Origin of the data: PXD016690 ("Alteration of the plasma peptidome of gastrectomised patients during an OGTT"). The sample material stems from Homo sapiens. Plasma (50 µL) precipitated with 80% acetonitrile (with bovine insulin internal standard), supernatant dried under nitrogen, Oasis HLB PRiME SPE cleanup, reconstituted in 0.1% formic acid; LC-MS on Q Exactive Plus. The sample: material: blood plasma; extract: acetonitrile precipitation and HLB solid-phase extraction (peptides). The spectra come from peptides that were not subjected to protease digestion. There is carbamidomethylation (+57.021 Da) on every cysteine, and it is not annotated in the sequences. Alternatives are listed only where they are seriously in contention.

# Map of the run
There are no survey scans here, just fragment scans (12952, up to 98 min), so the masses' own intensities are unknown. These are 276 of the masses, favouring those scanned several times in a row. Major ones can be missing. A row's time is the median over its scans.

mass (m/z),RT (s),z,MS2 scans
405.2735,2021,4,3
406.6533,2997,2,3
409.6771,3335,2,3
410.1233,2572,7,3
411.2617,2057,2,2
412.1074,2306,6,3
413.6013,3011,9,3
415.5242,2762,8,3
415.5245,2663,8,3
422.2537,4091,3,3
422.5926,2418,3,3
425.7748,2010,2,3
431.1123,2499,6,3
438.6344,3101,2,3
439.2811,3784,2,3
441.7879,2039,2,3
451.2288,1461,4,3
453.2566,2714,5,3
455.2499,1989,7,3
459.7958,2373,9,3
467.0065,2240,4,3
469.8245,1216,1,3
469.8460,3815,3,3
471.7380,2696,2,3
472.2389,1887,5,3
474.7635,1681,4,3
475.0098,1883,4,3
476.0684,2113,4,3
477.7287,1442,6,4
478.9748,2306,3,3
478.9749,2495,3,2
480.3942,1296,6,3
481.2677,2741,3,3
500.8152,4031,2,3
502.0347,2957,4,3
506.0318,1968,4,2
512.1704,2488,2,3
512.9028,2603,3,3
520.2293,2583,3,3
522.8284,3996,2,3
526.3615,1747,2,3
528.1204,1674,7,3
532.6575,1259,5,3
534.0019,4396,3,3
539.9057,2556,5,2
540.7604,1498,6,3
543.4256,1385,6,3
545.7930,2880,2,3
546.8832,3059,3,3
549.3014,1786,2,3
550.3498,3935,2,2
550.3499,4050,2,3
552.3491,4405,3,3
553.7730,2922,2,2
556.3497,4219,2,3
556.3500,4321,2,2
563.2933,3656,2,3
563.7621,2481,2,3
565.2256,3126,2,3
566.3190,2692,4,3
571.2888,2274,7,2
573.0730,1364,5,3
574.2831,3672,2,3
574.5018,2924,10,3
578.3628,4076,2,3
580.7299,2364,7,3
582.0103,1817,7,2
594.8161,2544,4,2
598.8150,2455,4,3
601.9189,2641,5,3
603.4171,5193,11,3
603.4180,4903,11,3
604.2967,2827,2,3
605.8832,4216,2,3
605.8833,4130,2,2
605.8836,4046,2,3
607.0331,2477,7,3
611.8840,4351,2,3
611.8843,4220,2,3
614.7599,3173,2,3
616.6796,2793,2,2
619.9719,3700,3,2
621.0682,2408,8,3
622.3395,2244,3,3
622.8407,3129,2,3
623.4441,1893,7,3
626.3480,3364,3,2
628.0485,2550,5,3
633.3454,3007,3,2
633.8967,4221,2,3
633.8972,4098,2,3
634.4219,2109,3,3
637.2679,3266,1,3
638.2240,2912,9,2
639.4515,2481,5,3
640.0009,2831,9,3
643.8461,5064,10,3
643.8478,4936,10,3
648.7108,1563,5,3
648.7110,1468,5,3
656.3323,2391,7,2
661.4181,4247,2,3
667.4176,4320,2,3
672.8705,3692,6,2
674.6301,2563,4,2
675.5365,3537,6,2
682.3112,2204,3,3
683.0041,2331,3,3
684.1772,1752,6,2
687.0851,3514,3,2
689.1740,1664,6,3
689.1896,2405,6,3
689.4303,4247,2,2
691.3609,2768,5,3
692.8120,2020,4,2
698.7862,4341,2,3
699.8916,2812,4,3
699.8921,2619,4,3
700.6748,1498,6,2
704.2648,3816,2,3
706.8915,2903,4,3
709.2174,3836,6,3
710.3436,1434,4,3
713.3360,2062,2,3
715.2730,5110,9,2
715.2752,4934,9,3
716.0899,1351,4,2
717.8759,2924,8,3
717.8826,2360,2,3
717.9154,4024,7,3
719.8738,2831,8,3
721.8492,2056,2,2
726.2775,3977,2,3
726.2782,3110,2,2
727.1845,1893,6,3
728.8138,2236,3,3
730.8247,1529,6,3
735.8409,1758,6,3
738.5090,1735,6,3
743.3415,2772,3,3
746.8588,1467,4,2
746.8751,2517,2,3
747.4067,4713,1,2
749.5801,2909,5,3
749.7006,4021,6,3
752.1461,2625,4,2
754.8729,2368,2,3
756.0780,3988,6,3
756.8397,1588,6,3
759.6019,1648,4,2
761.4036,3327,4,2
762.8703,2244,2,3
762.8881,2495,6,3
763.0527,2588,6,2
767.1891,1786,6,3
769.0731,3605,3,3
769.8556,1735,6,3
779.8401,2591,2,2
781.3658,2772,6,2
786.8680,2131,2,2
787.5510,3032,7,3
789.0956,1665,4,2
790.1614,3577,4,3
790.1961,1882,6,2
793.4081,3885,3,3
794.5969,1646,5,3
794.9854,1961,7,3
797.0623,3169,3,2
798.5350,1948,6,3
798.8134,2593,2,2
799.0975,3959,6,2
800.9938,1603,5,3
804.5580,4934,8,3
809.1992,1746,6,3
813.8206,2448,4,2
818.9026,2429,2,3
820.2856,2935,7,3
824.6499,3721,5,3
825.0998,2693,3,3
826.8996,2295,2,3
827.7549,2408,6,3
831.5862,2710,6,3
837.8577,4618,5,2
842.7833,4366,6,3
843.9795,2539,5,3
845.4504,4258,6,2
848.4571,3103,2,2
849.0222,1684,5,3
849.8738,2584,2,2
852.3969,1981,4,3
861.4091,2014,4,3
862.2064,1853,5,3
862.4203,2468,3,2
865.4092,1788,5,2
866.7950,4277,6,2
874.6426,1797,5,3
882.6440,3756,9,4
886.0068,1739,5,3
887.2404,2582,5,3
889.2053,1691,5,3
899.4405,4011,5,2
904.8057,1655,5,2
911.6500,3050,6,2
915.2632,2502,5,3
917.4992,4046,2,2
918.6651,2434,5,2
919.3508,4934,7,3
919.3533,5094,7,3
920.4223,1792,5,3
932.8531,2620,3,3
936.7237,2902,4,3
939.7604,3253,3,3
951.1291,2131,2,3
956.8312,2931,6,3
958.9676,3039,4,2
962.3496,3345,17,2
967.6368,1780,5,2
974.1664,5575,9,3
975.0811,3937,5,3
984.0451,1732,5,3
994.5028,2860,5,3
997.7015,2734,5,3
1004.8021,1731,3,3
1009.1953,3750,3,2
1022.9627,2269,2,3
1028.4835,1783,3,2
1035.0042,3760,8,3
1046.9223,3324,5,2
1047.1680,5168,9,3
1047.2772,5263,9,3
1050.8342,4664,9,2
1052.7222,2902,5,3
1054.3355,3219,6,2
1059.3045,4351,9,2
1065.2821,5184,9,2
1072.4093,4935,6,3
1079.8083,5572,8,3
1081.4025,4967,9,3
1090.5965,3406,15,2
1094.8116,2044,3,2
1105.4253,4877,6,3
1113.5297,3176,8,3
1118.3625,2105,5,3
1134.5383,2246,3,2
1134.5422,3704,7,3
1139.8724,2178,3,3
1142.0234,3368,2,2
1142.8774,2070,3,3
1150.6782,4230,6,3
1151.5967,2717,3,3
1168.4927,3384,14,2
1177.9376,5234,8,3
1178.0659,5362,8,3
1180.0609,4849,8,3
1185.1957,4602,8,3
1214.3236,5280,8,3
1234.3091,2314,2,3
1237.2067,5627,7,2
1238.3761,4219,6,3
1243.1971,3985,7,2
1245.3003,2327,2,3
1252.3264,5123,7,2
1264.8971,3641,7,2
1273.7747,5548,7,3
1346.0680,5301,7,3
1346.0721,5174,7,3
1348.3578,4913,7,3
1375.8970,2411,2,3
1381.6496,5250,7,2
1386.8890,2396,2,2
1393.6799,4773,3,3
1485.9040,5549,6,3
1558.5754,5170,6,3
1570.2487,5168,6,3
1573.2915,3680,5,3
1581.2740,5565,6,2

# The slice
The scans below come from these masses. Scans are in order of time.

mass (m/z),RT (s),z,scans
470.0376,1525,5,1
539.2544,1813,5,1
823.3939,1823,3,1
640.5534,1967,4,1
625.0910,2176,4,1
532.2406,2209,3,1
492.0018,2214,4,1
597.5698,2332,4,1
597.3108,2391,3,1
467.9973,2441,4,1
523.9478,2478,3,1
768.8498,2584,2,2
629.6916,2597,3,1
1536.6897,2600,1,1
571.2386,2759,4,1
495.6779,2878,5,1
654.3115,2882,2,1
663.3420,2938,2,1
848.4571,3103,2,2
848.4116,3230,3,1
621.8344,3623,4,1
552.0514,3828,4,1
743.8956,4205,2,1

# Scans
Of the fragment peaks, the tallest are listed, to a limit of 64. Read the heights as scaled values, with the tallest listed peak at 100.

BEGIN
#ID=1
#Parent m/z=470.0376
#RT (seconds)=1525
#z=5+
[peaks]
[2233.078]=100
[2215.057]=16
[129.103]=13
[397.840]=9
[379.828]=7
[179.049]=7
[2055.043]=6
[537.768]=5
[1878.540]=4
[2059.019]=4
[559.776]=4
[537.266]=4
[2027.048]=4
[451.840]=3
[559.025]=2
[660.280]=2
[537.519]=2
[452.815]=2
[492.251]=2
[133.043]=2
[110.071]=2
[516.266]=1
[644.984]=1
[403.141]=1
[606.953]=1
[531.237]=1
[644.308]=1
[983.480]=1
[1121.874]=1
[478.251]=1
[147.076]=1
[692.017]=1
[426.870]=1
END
Top candidate: ISSKLKECCEKPLLEKSHC, highly likely
Peak annotations: 110.071 is imm. H, 133.043 is imm. C(cam), 179.049 is y1+, 403.141 is y3+, 492.251 is y8++, 531.237 is y4+, 644.308 is y15+++, 660.280 is y5+, 983.480 is y8+, 2059.019 is y16+, 2215.057 is y18-H2O+, 2233.078 is y18+

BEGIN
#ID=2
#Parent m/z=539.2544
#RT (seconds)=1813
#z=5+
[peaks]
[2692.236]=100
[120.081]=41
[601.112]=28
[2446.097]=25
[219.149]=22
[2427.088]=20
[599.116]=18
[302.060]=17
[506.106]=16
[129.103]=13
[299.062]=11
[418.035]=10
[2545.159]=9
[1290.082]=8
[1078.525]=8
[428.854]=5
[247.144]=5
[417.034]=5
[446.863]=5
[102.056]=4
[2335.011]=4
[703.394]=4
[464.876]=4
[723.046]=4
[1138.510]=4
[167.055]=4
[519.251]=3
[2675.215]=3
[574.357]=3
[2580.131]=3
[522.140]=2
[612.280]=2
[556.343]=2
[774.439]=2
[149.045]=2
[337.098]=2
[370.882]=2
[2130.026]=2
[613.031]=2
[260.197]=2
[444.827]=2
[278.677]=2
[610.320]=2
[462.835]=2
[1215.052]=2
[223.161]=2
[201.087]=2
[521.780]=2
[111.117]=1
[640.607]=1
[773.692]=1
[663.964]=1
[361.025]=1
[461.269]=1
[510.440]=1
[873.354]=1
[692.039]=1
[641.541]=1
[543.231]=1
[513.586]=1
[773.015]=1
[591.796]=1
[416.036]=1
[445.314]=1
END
Top candidate: FVEKCCKADDKETCFAEEGKKL, highly likely
Peak annotations: 102.056 is imm. E, 120.081 is imm. F, 219.149 is a2+, 223.161 is y4++, 247.144 is b2+, 260.197 is y2+, 278.677 is y5-H2O++, 445.314 is y4+, 556.343 is y5-H2O+, 574.357 is y5+, 591.796 is y10++, 663.964 is b16+++, 703.394 is y6+, 773.015 is y19+++, 774.439 is y7+, 1138.510 is b9+, 1215.052 is y20-NH3++, 2446.097 is y20+, 2545.159 is y21+, 2692.236 is prec+

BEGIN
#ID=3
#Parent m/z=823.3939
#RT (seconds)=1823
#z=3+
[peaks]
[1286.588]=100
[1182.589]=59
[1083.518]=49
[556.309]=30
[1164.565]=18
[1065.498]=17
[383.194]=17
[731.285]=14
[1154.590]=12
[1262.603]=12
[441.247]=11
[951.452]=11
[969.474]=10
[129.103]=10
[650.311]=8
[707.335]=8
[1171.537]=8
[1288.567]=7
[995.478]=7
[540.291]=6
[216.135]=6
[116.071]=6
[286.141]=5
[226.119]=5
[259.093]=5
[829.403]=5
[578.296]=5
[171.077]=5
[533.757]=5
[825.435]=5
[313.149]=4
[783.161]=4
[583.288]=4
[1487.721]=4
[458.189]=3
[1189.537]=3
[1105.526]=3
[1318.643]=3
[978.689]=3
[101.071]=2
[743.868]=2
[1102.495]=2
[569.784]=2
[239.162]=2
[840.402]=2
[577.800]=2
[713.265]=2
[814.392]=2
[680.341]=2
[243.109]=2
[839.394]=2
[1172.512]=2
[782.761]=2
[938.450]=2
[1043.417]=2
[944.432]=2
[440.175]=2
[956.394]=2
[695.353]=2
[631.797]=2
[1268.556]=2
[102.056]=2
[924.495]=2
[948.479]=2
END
Top candidate: EEAGARVQQNVPSGTDTGDPQSKP, almost certain
Peak annotations: 101.071 is imm. Q, 102.056 is a1+, 116.071 is y1+, 216.135 is int(SK), 226.119 is int(PQ), 243.109 is int(QN), 259.093 is b2+, 313.149 is int(PQS), 440.175 is b5-H2O+, 441.247 is y4-H2O+, 458.189 is b5+, 556.309 is y5+, 583.288 is b11-NH3++, 695.353 is b7-H2O+, 829.403 is y8+, 944.432 is y9+, 969.474 is b9+, 1065.498 is b10-H2O+, 1083.518 is b10+, 1102.495 is y11+, 1154.590 is a11+, 1164.565 is b11-H2O+, 1172.512 is y12-NH3+, 1182.589 is b11+, 1189.537 is y12+, 1262.603 is b12-NH3+, 1286.588 is y13+

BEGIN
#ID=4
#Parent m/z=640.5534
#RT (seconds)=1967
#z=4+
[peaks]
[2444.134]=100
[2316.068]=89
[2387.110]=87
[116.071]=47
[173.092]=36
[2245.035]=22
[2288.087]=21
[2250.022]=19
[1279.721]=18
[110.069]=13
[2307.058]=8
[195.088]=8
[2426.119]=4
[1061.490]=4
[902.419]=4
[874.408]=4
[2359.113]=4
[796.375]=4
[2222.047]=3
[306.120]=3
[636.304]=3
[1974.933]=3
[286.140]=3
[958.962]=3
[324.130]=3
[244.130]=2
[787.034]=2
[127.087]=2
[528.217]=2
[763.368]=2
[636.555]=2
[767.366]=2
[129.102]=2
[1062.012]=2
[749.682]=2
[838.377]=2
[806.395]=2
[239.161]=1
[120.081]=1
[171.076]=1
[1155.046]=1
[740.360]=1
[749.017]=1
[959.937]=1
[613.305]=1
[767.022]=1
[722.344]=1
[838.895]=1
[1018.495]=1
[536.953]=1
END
Top candidate: KDVSEYSCRELHFTRYVTDGP, about even
Peak annotations: 116.071 is y1+, 120.081 is imm. F, 173.092 is y2+, 244.130 is b2+, 636.304 is prec-NH3++++, 636.555 is prec-NH3++++ M+1, 722.344 is b6+, 796.375 is b19+++, 2316.068 is y19+, 2359.113 is a19+, 2387.110 is b19+, 2426.119 is b20-H2O+, 2444.134 is b20+

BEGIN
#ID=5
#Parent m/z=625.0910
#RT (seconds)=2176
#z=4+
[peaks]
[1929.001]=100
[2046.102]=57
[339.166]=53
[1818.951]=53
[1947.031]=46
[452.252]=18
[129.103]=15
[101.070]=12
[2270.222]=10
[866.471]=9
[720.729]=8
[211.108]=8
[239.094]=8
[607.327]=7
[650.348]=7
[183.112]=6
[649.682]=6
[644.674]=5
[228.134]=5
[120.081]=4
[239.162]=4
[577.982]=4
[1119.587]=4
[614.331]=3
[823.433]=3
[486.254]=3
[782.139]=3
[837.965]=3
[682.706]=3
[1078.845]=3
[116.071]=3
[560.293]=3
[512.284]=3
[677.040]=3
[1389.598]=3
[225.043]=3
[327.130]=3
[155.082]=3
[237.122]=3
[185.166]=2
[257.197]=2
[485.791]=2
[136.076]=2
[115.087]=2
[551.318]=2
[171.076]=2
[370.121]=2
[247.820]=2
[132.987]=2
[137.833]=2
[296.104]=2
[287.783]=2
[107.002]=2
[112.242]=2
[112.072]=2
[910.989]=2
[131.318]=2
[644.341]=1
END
Top candidate: (pyro)-QVQLVQSGAEVKKPGSSVKVSCKA, highly likely
Peak annotations: 101.070 is imm. Q, 155.082 is int(PG), 183.112 is a2+, 211.108 is b2+, 228.134 is int(VQ), 257.197 is int(KK), 339.166 is b3+, 452.252 is b4+, 551.318 is b5+, 560.293 is y11++, 577.982 is y17+++, 649.682 is y19+++, 682.706 is y20+++, 823.433 is b8+, 837.965 is y16++, 866.471 is y17++, 1119.587 is y11+, 1947.031 is y19+, 2046.102 is y20+, 2270.222 is y22-NH3+

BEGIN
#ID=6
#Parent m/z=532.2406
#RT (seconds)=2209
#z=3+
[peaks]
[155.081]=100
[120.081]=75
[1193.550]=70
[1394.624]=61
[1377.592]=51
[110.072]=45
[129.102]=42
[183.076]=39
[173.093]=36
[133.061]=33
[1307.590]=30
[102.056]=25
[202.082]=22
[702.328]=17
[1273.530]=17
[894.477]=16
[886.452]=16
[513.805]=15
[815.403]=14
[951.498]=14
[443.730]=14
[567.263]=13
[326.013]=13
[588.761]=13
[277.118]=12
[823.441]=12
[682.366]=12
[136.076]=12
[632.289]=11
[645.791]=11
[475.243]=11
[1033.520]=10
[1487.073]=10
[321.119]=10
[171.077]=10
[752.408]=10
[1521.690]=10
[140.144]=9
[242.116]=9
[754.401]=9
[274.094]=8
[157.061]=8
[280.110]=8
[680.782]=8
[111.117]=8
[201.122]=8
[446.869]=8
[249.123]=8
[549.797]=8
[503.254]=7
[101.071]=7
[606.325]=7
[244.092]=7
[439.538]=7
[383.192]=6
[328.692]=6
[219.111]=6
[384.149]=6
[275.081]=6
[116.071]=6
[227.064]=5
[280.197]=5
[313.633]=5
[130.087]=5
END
Top candidate: EASNCFAIRHFEN, almost certain
Peak annotations: 102.056 is a1+, 110.072 is imm. H, 120.081 is imm. F, 133.061 is y1+, 173.093 is a2+, 183.076 is b2-H2O+, 202.082 is int(SN), 219.111 is int(FA), 244.092 is y2-H2O+, 249.123 is int(FE-CO), 275.081 is int(NC), 277.118 is int(FE), 384.149 is b4-H2O+, 443.730 is y7++, 588.761 is y9-NH3++, 645.791 is y10-NH3++, 702.328 is y5+, 886.452 is y7+, 1033.520 is y8+, 1193.550 is y9+, 1307.590 is y10+, 1377.592 is y11-NH3+, 1394.624 is y11+

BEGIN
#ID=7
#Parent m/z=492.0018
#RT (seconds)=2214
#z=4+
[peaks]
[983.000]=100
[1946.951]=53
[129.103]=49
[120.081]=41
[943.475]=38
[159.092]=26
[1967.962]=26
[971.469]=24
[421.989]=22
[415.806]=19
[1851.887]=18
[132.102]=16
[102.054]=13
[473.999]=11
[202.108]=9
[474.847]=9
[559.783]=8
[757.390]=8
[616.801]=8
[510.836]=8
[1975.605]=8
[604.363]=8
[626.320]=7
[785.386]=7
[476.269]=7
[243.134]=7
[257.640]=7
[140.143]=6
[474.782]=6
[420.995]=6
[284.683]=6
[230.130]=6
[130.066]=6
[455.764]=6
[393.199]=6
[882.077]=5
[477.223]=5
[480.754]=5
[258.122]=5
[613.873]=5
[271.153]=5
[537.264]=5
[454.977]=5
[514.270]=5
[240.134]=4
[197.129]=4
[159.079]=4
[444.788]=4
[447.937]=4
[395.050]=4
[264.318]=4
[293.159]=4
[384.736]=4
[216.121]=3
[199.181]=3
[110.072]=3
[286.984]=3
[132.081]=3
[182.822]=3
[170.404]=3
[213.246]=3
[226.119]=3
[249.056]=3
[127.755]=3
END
Top candidate: NRKDAEAWFNEKSKEL, almost certain
Peak annotations: 102.054 is imm. E, 120.081 is imm. F, 132.102 is y1+, 159.092 is imm. W, 230.130 is y4-NH3++, 243.134 is y2-H2O+, 257.640 is b4++, 271.153 is b2+, 293.159 is b5++, 393.199 is b7++, 476.269 is y4+, 514.270 is b4+, 559.783 is b9++, 604.363 is y5+, 616.801 is b10++, 626.320 is y10++, 757.390 is a7+, 785.386 is b7+, 943.475 is a8+, 971.469 is b8+, 983.000 is prec++

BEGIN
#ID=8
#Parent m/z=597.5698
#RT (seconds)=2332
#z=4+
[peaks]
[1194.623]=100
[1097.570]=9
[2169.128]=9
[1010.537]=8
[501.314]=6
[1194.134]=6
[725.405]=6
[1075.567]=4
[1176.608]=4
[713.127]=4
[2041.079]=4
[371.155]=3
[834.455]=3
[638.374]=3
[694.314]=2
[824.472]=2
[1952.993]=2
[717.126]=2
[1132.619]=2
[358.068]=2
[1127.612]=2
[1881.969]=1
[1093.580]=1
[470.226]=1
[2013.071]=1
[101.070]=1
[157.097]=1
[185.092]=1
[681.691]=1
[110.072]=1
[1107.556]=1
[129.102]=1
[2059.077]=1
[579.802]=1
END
Top candidate: (pyro)-QPLLAHGDKSLQGPQPPRHQLS, about even
Peak annotations: 101.070 is imm. Q, 110.072 is imm. H, 834.455 is y7+, 1132.619 is b21-H2O++, 1194.134 is prec++, 1881.969 is y17+, 1952.993 is y18+, 2013.071 is a19+, 2041.079 is b19+, 2169.128 is b20+

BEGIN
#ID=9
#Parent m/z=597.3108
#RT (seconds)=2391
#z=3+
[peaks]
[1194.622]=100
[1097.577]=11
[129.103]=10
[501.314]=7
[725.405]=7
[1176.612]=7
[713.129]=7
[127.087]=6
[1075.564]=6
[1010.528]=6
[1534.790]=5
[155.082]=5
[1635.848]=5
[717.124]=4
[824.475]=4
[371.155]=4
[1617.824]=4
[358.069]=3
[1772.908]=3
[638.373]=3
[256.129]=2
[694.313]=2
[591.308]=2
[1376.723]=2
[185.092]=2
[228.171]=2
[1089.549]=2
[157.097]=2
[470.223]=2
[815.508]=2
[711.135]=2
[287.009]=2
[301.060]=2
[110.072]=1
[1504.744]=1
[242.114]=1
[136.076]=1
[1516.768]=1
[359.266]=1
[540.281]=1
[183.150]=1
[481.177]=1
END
Top candidate: GPTGTGESKCPLM(ox)VKVL, highly likely
Peak annotations: 127.087 is a2+, 155.082 is b2+, 256.129 is b3+, 359.266 is y3+, 591.308 is prec-H2O+++, 815.508 is y7+, 1376.723 is y12+, 1534.790 is y14+, 1617.824 is y15-H2O+, 1635.848 is y15+

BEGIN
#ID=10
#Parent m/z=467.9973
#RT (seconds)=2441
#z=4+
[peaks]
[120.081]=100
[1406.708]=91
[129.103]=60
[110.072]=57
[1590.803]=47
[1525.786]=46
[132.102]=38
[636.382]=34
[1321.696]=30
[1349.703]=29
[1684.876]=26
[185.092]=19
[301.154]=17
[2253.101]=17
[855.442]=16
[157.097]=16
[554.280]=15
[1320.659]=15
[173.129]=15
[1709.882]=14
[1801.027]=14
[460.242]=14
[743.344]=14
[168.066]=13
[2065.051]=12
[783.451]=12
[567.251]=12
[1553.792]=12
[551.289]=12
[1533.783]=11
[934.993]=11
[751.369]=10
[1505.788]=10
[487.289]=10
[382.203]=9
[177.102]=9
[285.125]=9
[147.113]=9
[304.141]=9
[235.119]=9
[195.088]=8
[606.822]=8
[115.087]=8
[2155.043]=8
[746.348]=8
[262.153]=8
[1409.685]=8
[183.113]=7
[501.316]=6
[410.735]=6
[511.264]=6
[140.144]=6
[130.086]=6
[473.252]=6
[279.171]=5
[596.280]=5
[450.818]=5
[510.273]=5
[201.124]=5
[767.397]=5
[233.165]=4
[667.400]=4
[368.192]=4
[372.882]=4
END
Top candidate: SPHGKDLLFKDSAHGFL, almost certain
Peak annotations: 110.072 is imm. H, 120.081 is imm. F, 132.102 is y1+, 157.097 is a2+, 185.092 is b2+, 279.171 is y2+, 301.154 is int(GKD), 304.141 is b3-H2O+, 368.192 is b7++, 473.252 is y4+, 511.264 is y9++, 746.348 is y7+, 767.397 is b14++, 934.993 is prec++, 1505.788 is a14+, 1533.783 is b14+, 1590.803 is b15+, 1684.876 is y15+

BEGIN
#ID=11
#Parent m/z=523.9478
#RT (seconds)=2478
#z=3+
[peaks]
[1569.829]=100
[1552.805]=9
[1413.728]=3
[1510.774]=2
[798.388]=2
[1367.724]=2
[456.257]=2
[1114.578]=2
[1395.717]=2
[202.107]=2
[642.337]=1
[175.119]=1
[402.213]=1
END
Top candidate: RGLEWLGRTYYR, highly likely
Peak annotations: 175.119 is y1+, 456.257 is b4+, 642.337 is b5+, 798.388 is y6-NH3+, 1114.578 is y8+, 1367.724 is a11+, 1395.717 is b11+, 1413.728 is y11+, 1569.829 is prec+

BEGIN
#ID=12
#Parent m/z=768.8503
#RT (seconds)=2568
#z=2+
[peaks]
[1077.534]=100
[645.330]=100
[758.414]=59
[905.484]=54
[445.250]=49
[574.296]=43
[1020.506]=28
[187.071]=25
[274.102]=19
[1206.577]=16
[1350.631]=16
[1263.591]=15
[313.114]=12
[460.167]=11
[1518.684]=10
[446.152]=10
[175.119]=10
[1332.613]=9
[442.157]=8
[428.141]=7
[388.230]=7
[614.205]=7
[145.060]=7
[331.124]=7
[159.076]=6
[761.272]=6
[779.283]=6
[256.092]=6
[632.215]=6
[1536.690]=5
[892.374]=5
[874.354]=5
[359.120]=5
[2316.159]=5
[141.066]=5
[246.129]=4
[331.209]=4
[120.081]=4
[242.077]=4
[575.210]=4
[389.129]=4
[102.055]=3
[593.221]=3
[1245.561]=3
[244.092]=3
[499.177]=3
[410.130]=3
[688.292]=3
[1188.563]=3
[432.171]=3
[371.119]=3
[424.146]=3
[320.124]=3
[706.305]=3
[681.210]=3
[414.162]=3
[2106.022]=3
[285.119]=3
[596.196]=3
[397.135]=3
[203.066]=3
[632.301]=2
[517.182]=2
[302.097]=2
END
Top candidate: ADSGEGDFLAEGGGVR, almost certain
Peak annotations: 102.055 is imm. E, 120.081 is imm. F, 145.060 is int(SG), 159.076 is a2+, 175.119 is y1+, 187.071 is b2+, 203.066 is int(DS), 244.092 is int(GEG), 256.092 is b3-H2O+, 274.102 is b3+, 302.097 is int(EGD), 313.114 is b4-H2O+, 320.124 is int(GDF), 331.124 is b4+, 331.209 is y3+, 359.120 is int(GEGD), 388.230 is y4+, 389.129 is int(DSGE), 432.171 is a5+, 442.157 is b5-H2O+, 445.250 is y5+, 460.167 is b5+, 499.177 is b6-H2O+, 574.296 is y6+, 614.205 is b7-H2O+, 632.215 is b7+, 632.301 is y13++, 645.330 is y7+, 758.414 is y8+, 761.272 is b8-H2O+, 779.283 is b8+, 874.354 is b9-H2O+, 892.374 is b9+, 905.484 is y9+, 1020.506 is y10+, 1077.534 is y11+, 1188.563 is y12-H2O+, 1206.577 is y12+, 1263.591 is y13+, 1332.613 is y14-H2O+, 1350.631 is y14+, 1536.690 is prec+

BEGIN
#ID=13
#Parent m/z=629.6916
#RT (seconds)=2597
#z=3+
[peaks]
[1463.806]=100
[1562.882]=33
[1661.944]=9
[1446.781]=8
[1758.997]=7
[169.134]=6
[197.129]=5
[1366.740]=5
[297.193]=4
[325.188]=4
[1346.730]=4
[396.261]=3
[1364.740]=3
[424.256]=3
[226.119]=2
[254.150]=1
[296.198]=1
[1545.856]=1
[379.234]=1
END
Top candidate: AGPVVPPCPGRIRHFKV, highly likely
Peak annotations: 197.129 is y3++, 226.119 is b3+, 254.150 is int(GPV), 296.198 is int(PVV), 297.193 is a4+, 325.188 is b4+, 396.261 is a5+, 424.256 is b5+, 1446.781 is y12-NH3+, 1463.806 is y12+, 1545.856 is y13-NH3+, 1562.882 is y13+, 1661.944 is y14+, 1758.997 is y15+

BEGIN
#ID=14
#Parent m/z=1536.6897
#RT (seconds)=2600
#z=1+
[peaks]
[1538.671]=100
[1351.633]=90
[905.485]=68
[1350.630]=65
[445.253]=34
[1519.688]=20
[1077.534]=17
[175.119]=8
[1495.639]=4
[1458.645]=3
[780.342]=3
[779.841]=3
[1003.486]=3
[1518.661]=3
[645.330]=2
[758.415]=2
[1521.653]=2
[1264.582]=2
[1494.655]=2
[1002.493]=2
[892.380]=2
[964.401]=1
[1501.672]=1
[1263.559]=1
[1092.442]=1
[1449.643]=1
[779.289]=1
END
Same neutral mass as scan 12, at another charge. Shared peaks include scan 12's b8+, y1+, y5+, y7+, y8+, y9+, y11+ and y14+.
Top candidate: ADSGEGDFLAEGGGVR, highly likely
Peak annotations: 175.119 is y1+, 445.253 is y5+, 645.330 is y7+, 758.415 is y8+, 779.289 is b8+, 905.485 is y9+, 1002.493 is y10-H2O+, 1003.486 is y10-NH3+, 1077.534 is y11+, 1092.442 is b11+, 1350.630 is y14+, 1351.633 is y14+ M+1

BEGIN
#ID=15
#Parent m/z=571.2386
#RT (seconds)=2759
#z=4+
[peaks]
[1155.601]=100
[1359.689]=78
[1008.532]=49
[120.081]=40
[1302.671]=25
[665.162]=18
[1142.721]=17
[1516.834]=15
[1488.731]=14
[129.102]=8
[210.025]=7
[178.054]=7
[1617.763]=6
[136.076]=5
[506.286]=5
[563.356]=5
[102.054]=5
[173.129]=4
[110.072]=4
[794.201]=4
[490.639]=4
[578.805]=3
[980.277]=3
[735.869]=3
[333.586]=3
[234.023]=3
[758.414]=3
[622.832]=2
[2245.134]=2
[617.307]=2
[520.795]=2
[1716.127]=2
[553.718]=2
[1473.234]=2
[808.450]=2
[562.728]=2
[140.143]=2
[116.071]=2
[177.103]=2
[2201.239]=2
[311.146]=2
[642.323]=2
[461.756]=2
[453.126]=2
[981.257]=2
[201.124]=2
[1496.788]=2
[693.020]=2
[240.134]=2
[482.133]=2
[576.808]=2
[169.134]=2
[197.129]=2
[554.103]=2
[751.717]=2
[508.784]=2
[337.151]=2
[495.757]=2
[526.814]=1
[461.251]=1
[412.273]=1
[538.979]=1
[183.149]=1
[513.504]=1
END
Top candidate: unknown

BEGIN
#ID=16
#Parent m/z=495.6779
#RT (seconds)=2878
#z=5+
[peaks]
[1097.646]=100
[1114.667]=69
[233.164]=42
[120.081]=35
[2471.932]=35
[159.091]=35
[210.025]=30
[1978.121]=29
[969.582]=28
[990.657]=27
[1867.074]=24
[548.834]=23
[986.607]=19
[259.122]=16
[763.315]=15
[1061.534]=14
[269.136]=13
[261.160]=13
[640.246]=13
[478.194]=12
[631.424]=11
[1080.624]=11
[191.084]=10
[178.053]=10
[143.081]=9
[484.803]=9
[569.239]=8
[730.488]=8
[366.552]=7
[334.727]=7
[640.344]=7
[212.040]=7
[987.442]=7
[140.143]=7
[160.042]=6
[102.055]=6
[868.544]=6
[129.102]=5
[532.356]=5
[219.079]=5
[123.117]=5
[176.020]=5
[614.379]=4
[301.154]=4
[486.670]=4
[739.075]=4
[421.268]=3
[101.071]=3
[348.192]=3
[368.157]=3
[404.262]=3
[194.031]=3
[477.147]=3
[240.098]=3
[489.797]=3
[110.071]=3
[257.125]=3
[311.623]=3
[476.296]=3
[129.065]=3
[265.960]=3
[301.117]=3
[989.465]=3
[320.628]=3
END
Top candidate: FISMEPKVEWIQQQVVKKRT, almost certain
Peak annotations: 101.071 is imm. Q, 102.055 is y1-H2O+, 120.081 is imm. F, 159.091 is imm. W, 191.084 is int(SM-CO), 219.079 is int(SM), 233.164 is a2+, 257.125 is int(QQ), 261.160 is b2+, 348.192 is b3+, 404.262 is y3+, 421.268 is y7-NH3++, 484.803 is y8-H2O++, 532.356 is y4+, 548.834 is y9-H2O++, 614.379 is y10++, 631.424 is y5+, 640.344 is int(PKVEW), 730.488 is y6+, 969.582 is y8-NH3+, 986.607 is y8+, 1061.534 is b9+, 1097.646 is y9-NH3+, 1114.667 is y9+, 1867.074 is y15+, 1978.121 is y16-H2O+

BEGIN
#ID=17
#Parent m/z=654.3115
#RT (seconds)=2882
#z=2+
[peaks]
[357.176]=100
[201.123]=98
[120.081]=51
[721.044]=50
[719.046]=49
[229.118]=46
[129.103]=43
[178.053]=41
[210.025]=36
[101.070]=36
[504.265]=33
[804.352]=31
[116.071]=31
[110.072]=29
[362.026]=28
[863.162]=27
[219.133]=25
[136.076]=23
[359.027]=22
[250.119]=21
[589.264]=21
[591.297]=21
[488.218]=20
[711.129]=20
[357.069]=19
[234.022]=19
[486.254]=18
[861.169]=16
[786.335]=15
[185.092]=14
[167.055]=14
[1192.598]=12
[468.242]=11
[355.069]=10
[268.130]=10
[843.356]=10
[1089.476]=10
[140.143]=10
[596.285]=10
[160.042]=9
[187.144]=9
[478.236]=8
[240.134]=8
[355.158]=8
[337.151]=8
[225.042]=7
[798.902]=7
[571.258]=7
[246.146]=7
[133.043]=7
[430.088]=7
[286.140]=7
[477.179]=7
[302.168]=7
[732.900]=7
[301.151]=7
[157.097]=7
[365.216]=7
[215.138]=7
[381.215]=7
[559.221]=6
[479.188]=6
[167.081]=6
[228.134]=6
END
Top candidate: DIQMTQSPSTLS, almost certain
Peak annotations: 101.070 is imm. Q, 201.123 is a2+, 219.133 is y2+, 229.118 is b2+, 268.130 is int(PST-H2O), 286.140 is int(PST), 302.168 is y3-H2O+, 357.176 is b3+, 486.254 is y5-H2O+, 488.218 is b4+, 504.265 is y5+, 571.258 is b5-H2O+, 589.264 is b5+, 591.297 is y6+, 804.352 is b7+, 1089.476 is b10+

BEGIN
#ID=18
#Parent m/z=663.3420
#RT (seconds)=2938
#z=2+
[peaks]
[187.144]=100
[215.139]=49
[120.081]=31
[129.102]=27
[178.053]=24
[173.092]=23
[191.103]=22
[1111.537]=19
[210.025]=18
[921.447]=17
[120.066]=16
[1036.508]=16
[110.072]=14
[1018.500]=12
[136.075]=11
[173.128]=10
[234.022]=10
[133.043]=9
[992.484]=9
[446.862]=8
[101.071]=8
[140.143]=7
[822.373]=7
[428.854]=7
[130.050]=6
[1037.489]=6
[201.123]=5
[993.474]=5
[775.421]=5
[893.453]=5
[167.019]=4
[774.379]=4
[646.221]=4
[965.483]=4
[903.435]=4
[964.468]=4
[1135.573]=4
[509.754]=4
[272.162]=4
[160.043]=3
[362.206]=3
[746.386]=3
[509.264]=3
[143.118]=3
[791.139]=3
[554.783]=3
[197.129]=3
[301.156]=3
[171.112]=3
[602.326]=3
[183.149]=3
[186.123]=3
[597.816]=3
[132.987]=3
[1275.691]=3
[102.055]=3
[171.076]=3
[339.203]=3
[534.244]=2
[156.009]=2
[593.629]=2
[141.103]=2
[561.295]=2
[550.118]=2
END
Top candidate: TLFGDKLCTVAT, almost certain
Peak annotations: 102.055 is y1-H2O+, 120.066 is y1+, 120.081 is imm. F, 133.043 is imm. C(cam), 143.118 is int(VA-CO), 171.112 is int(VA), 173.092 is y2-H2O+, 173.128 is int(TV-CO), 187.144 is a2+, 191.103 is y2+, 197.129 is b2-H2O+, 201.123 is int(TV), 215.139 is b2+, 272.162 is y3-H2O+, 362.206 is b3+, 509.754 is b9-H2O++, 534.244 is b5+, 775.421 is b7+, 964.468 is y9+, 1018.500 is b9-H2O+, 1036.508 is b9+, 1111.537 is y10+, 1135.573 is b10+

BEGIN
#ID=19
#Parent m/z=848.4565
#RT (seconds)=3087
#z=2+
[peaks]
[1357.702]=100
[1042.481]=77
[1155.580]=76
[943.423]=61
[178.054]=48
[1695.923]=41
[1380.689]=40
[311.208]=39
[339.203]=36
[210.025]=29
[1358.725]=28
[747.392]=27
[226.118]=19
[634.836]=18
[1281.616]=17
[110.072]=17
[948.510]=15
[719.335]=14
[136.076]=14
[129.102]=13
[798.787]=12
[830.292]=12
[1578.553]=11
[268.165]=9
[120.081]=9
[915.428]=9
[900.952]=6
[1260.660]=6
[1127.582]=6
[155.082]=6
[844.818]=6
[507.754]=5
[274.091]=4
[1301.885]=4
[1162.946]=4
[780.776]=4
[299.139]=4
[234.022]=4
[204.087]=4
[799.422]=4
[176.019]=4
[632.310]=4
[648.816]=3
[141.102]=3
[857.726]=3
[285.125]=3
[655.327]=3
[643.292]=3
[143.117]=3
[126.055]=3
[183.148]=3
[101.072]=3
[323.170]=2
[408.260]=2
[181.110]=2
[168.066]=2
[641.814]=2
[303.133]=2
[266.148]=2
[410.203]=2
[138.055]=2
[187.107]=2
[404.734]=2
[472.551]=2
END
Top candidate: APGLPPAGSPPDSHVLLA, highly likely
Peak annotations: 110.072 is imm. H, 141.102 is a2+, 226.118 is b3+, 266.148 is int(PPA), 268.165 is int(PGL), 311.208 is a4+, 323.170 is int(PPAG), 339.203 is b4+, 410.203 is int(PPAGS), 632.310 is b14-H2O++, 747.392 is b16++, 948.510 is y9+, 1260.660 is y13+, 1281.616 is b14+, 1357.702 is y14+, 1380.689 is b15+

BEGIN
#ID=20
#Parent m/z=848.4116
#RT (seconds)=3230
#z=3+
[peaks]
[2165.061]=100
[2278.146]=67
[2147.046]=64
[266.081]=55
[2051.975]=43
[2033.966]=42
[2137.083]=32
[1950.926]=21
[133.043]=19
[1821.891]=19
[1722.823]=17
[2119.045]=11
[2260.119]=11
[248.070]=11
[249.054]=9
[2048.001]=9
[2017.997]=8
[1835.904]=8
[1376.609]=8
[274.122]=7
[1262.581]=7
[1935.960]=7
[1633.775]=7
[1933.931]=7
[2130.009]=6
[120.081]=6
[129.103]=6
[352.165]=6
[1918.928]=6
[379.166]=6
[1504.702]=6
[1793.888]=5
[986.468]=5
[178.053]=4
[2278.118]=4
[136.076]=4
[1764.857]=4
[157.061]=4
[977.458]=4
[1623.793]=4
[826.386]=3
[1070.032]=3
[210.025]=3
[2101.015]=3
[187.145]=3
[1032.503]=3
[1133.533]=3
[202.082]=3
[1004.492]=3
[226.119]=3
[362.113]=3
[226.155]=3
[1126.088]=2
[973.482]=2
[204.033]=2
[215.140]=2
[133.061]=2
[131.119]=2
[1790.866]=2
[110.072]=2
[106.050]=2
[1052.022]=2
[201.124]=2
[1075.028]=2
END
Top candidate: SNCFAIRHFENKFAVETLICS, almost certain
Peak annotations: 106.050 is y1+, 110.072 is imm. H, 120.081 is imm. F, 133.043 is imm. C(cam), 187.145 is int(TL-CO), 202.082 is b2+, 215.140 is int(TL), 248.070 is y2-H2O+, 266.081 is y2+, 274.122 is int(IC), 362.113 is b3+, 379.166 is y3+, 826.386 is b13++, 986.468 is b8+, 1133.533 is b9+, 1262.581 is b10+, 1376.609 is b11+, 1504.702 is b12+, 1633.775 is b13-H2O+, 1722.823 is b14+, 1793.888 is a15+, 1821.891 is b15+, 1950.926 is b16+, 2017.997 is y17-NH3+, 2033.966 is b17-H2O+, 2051.975 is b17+, 2147.046 is b18-H2O+, 2165.061 is b18+, 2260.119 is b19-H2O+, 2278.146 is b19+

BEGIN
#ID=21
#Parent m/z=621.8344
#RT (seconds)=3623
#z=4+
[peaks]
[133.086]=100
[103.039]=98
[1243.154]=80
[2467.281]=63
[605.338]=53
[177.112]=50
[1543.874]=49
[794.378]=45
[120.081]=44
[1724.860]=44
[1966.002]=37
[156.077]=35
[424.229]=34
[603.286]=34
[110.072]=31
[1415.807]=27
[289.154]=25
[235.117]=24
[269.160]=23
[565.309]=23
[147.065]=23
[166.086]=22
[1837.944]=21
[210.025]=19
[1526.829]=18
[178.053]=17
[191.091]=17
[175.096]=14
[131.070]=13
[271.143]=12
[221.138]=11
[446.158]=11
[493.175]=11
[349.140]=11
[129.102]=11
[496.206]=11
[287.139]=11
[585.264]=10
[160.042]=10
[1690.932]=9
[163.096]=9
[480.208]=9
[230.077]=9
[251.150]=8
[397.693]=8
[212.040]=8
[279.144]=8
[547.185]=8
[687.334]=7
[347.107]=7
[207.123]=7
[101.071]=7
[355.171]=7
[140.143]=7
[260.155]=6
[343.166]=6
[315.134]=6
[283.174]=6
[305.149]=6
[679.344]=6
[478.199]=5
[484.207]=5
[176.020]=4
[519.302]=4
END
Top candidate: (pyro)-QRSPLNDFQVLRGTELQHLLH, almost certain
Peak annotations: 101.071 is imm. Q, 110.072 is imm. H, 120.081 is imm. F, 156.077 is y1+, 251.150 is y2-H2O+, 260.155 is y4++, 269.160 is y2+, 355.171 is b3+, 397.693 is b7++, 519.302 is y4+, 565.309 is b5+, 679.344 is b6+, 794.378 is b7+, 1415.807 is y12+, 1526.829 is y13-NH3+, 1543.874 is y13+, 1690.932 is y14+, 1724.860 is b15+, 1837.944 is b16+, 1966.002 is b17+

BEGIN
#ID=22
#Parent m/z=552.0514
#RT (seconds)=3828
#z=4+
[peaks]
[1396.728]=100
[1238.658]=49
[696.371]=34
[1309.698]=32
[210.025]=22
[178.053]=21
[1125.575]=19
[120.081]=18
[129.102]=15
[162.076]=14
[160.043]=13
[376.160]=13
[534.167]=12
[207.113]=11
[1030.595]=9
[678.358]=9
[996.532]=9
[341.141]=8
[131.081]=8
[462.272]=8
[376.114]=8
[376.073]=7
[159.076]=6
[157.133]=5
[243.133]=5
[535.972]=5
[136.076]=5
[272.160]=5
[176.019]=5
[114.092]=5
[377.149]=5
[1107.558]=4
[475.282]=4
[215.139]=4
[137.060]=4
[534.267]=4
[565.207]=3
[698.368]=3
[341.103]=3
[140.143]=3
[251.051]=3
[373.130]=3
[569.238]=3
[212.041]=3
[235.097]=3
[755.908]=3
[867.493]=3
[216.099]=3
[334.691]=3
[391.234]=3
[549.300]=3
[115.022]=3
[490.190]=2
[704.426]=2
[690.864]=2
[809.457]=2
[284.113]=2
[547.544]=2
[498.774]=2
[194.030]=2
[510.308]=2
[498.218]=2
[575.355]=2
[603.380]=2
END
Top candidate: SFKVSFLSALEEYTKKLNT, almost certain
Peak annotations: 120.081 is imm. F, 131.081 is int(SA-CO), 136.076 is imm. Y, 159.076 is int(SA), 207.113 is a2+, 215.139 is int(LE-CO), 216.099 is y2-H2O+, 243.133 is int(LE), 272.160 is int(LSA), 462.272 is b4+, 475.282 is y4+, 498.774 is y8++, 547.544 is prec-H2O++++, 549.300 is b5+, 603.380 is y5+, 678.358 is b6-H2O+, 696.371 is b6+, 704.426 is y6+, 809.457 is b7+, 867.493 is y7+, 996.532 is y8+, 1107.558 is y9-H2O+, 1125.575 is y9+, 1238.658 is y10+, 1309.698 is y11+, 1396.728 is y12+

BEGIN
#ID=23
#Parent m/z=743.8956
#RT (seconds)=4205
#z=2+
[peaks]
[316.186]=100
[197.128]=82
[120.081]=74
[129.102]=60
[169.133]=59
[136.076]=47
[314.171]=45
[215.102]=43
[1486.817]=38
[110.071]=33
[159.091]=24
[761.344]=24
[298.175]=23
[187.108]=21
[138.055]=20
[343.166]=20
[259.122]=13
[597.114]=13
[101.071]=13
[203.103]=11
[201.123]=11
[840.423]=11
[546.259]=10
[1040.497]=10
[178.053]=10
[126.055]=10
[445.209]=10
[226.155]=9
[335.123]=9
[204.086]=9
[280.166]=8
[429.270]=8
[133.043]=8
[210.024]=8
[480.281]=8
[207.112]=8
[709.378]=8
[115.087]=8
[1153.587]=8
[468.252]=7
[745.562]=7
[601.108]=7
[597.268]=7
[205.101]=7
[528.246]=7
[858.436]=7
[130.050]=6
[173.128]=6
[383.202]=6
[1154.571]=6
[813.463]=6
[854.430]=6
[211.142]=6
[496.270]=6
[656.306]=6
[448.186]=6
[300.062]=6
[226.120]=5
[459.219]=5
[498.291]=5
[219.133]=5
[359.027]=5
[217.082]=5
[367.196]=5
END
Top candidate: DVVMTQSPLSLPVT, almost certain
Peak annotations: 101.071 is imm. Q, 187.108 is a2+, 201.123 is y2-H2O+, 215.102 is b2+, 219.133 is y2+, 298.175 is y3-H2O+, 314.171 is b3+, 316.186 is y3+, 429.270 is y4+, 445.209 is b4+, 448.186 is int(MTQS), 498.291 is y5-H2O+, 528.246 is b5-H2O+, 546.259 is b5+, 656.306 is b6-H2O+, 761.344 is b7+, 813.463 is y8+, 1040.497 is b10-H2O+, 1153.587 is b11-H2O+, 1154.571 is b11-NH3+

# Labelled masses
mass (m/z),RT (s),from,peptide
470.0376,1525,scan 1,ISSKLKECCEKPLLEKSHC
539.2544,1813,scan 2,FVEKCCKADDKETCFAEEGKKL
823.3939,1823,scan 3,EEAGARVQQNVPSGTDTGDPQSKP
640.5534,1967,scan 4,KDVSEYSCRELHFTRYVTDGP (uncertain)
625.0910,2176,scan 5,(pyro)-QVQLVQSGAEVKKPGSSVKVSCKA
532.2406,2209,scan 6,EASNCFAIRHFEN
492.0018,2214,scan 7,NRKDAEAWFNEKSKEL
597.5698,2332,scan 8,(pyro)-QPLLAHGDKSLQGPQPPRHQLS (uncertain)
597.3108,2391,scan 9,GPTGTGESKCPLM(ox)VKVL
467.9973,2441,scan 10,SPHGKDLLFKDSAHGFL
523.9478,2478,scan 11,RGLEWLGRTYYR
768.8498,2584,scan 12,ADSGEGDFLAEGGGVR
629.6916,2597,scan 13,AGPVVPPCPGRIRHFKV
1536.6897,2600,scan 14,ADSGEGDFLAEGGGVR
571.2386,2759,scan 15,unassigned
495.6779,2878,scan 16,FISMEPKVEWIQQQVVKKRT
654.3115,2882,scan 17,DIQMTQSPSTLS
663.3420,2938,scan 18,TLFGDKLCTVAT
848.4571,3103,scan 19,APGLPPAGSPPDSHVLLA
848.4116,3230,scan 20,SNCFAIRHFENKFAVETLICS
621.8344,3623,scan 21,(pyro)-QRSPLNDFQVLRGTELQHLLH
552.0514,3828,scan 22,SFKVSFLSALEEYTKKLNT
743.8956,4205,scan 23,DVVMTQSPLSLPVT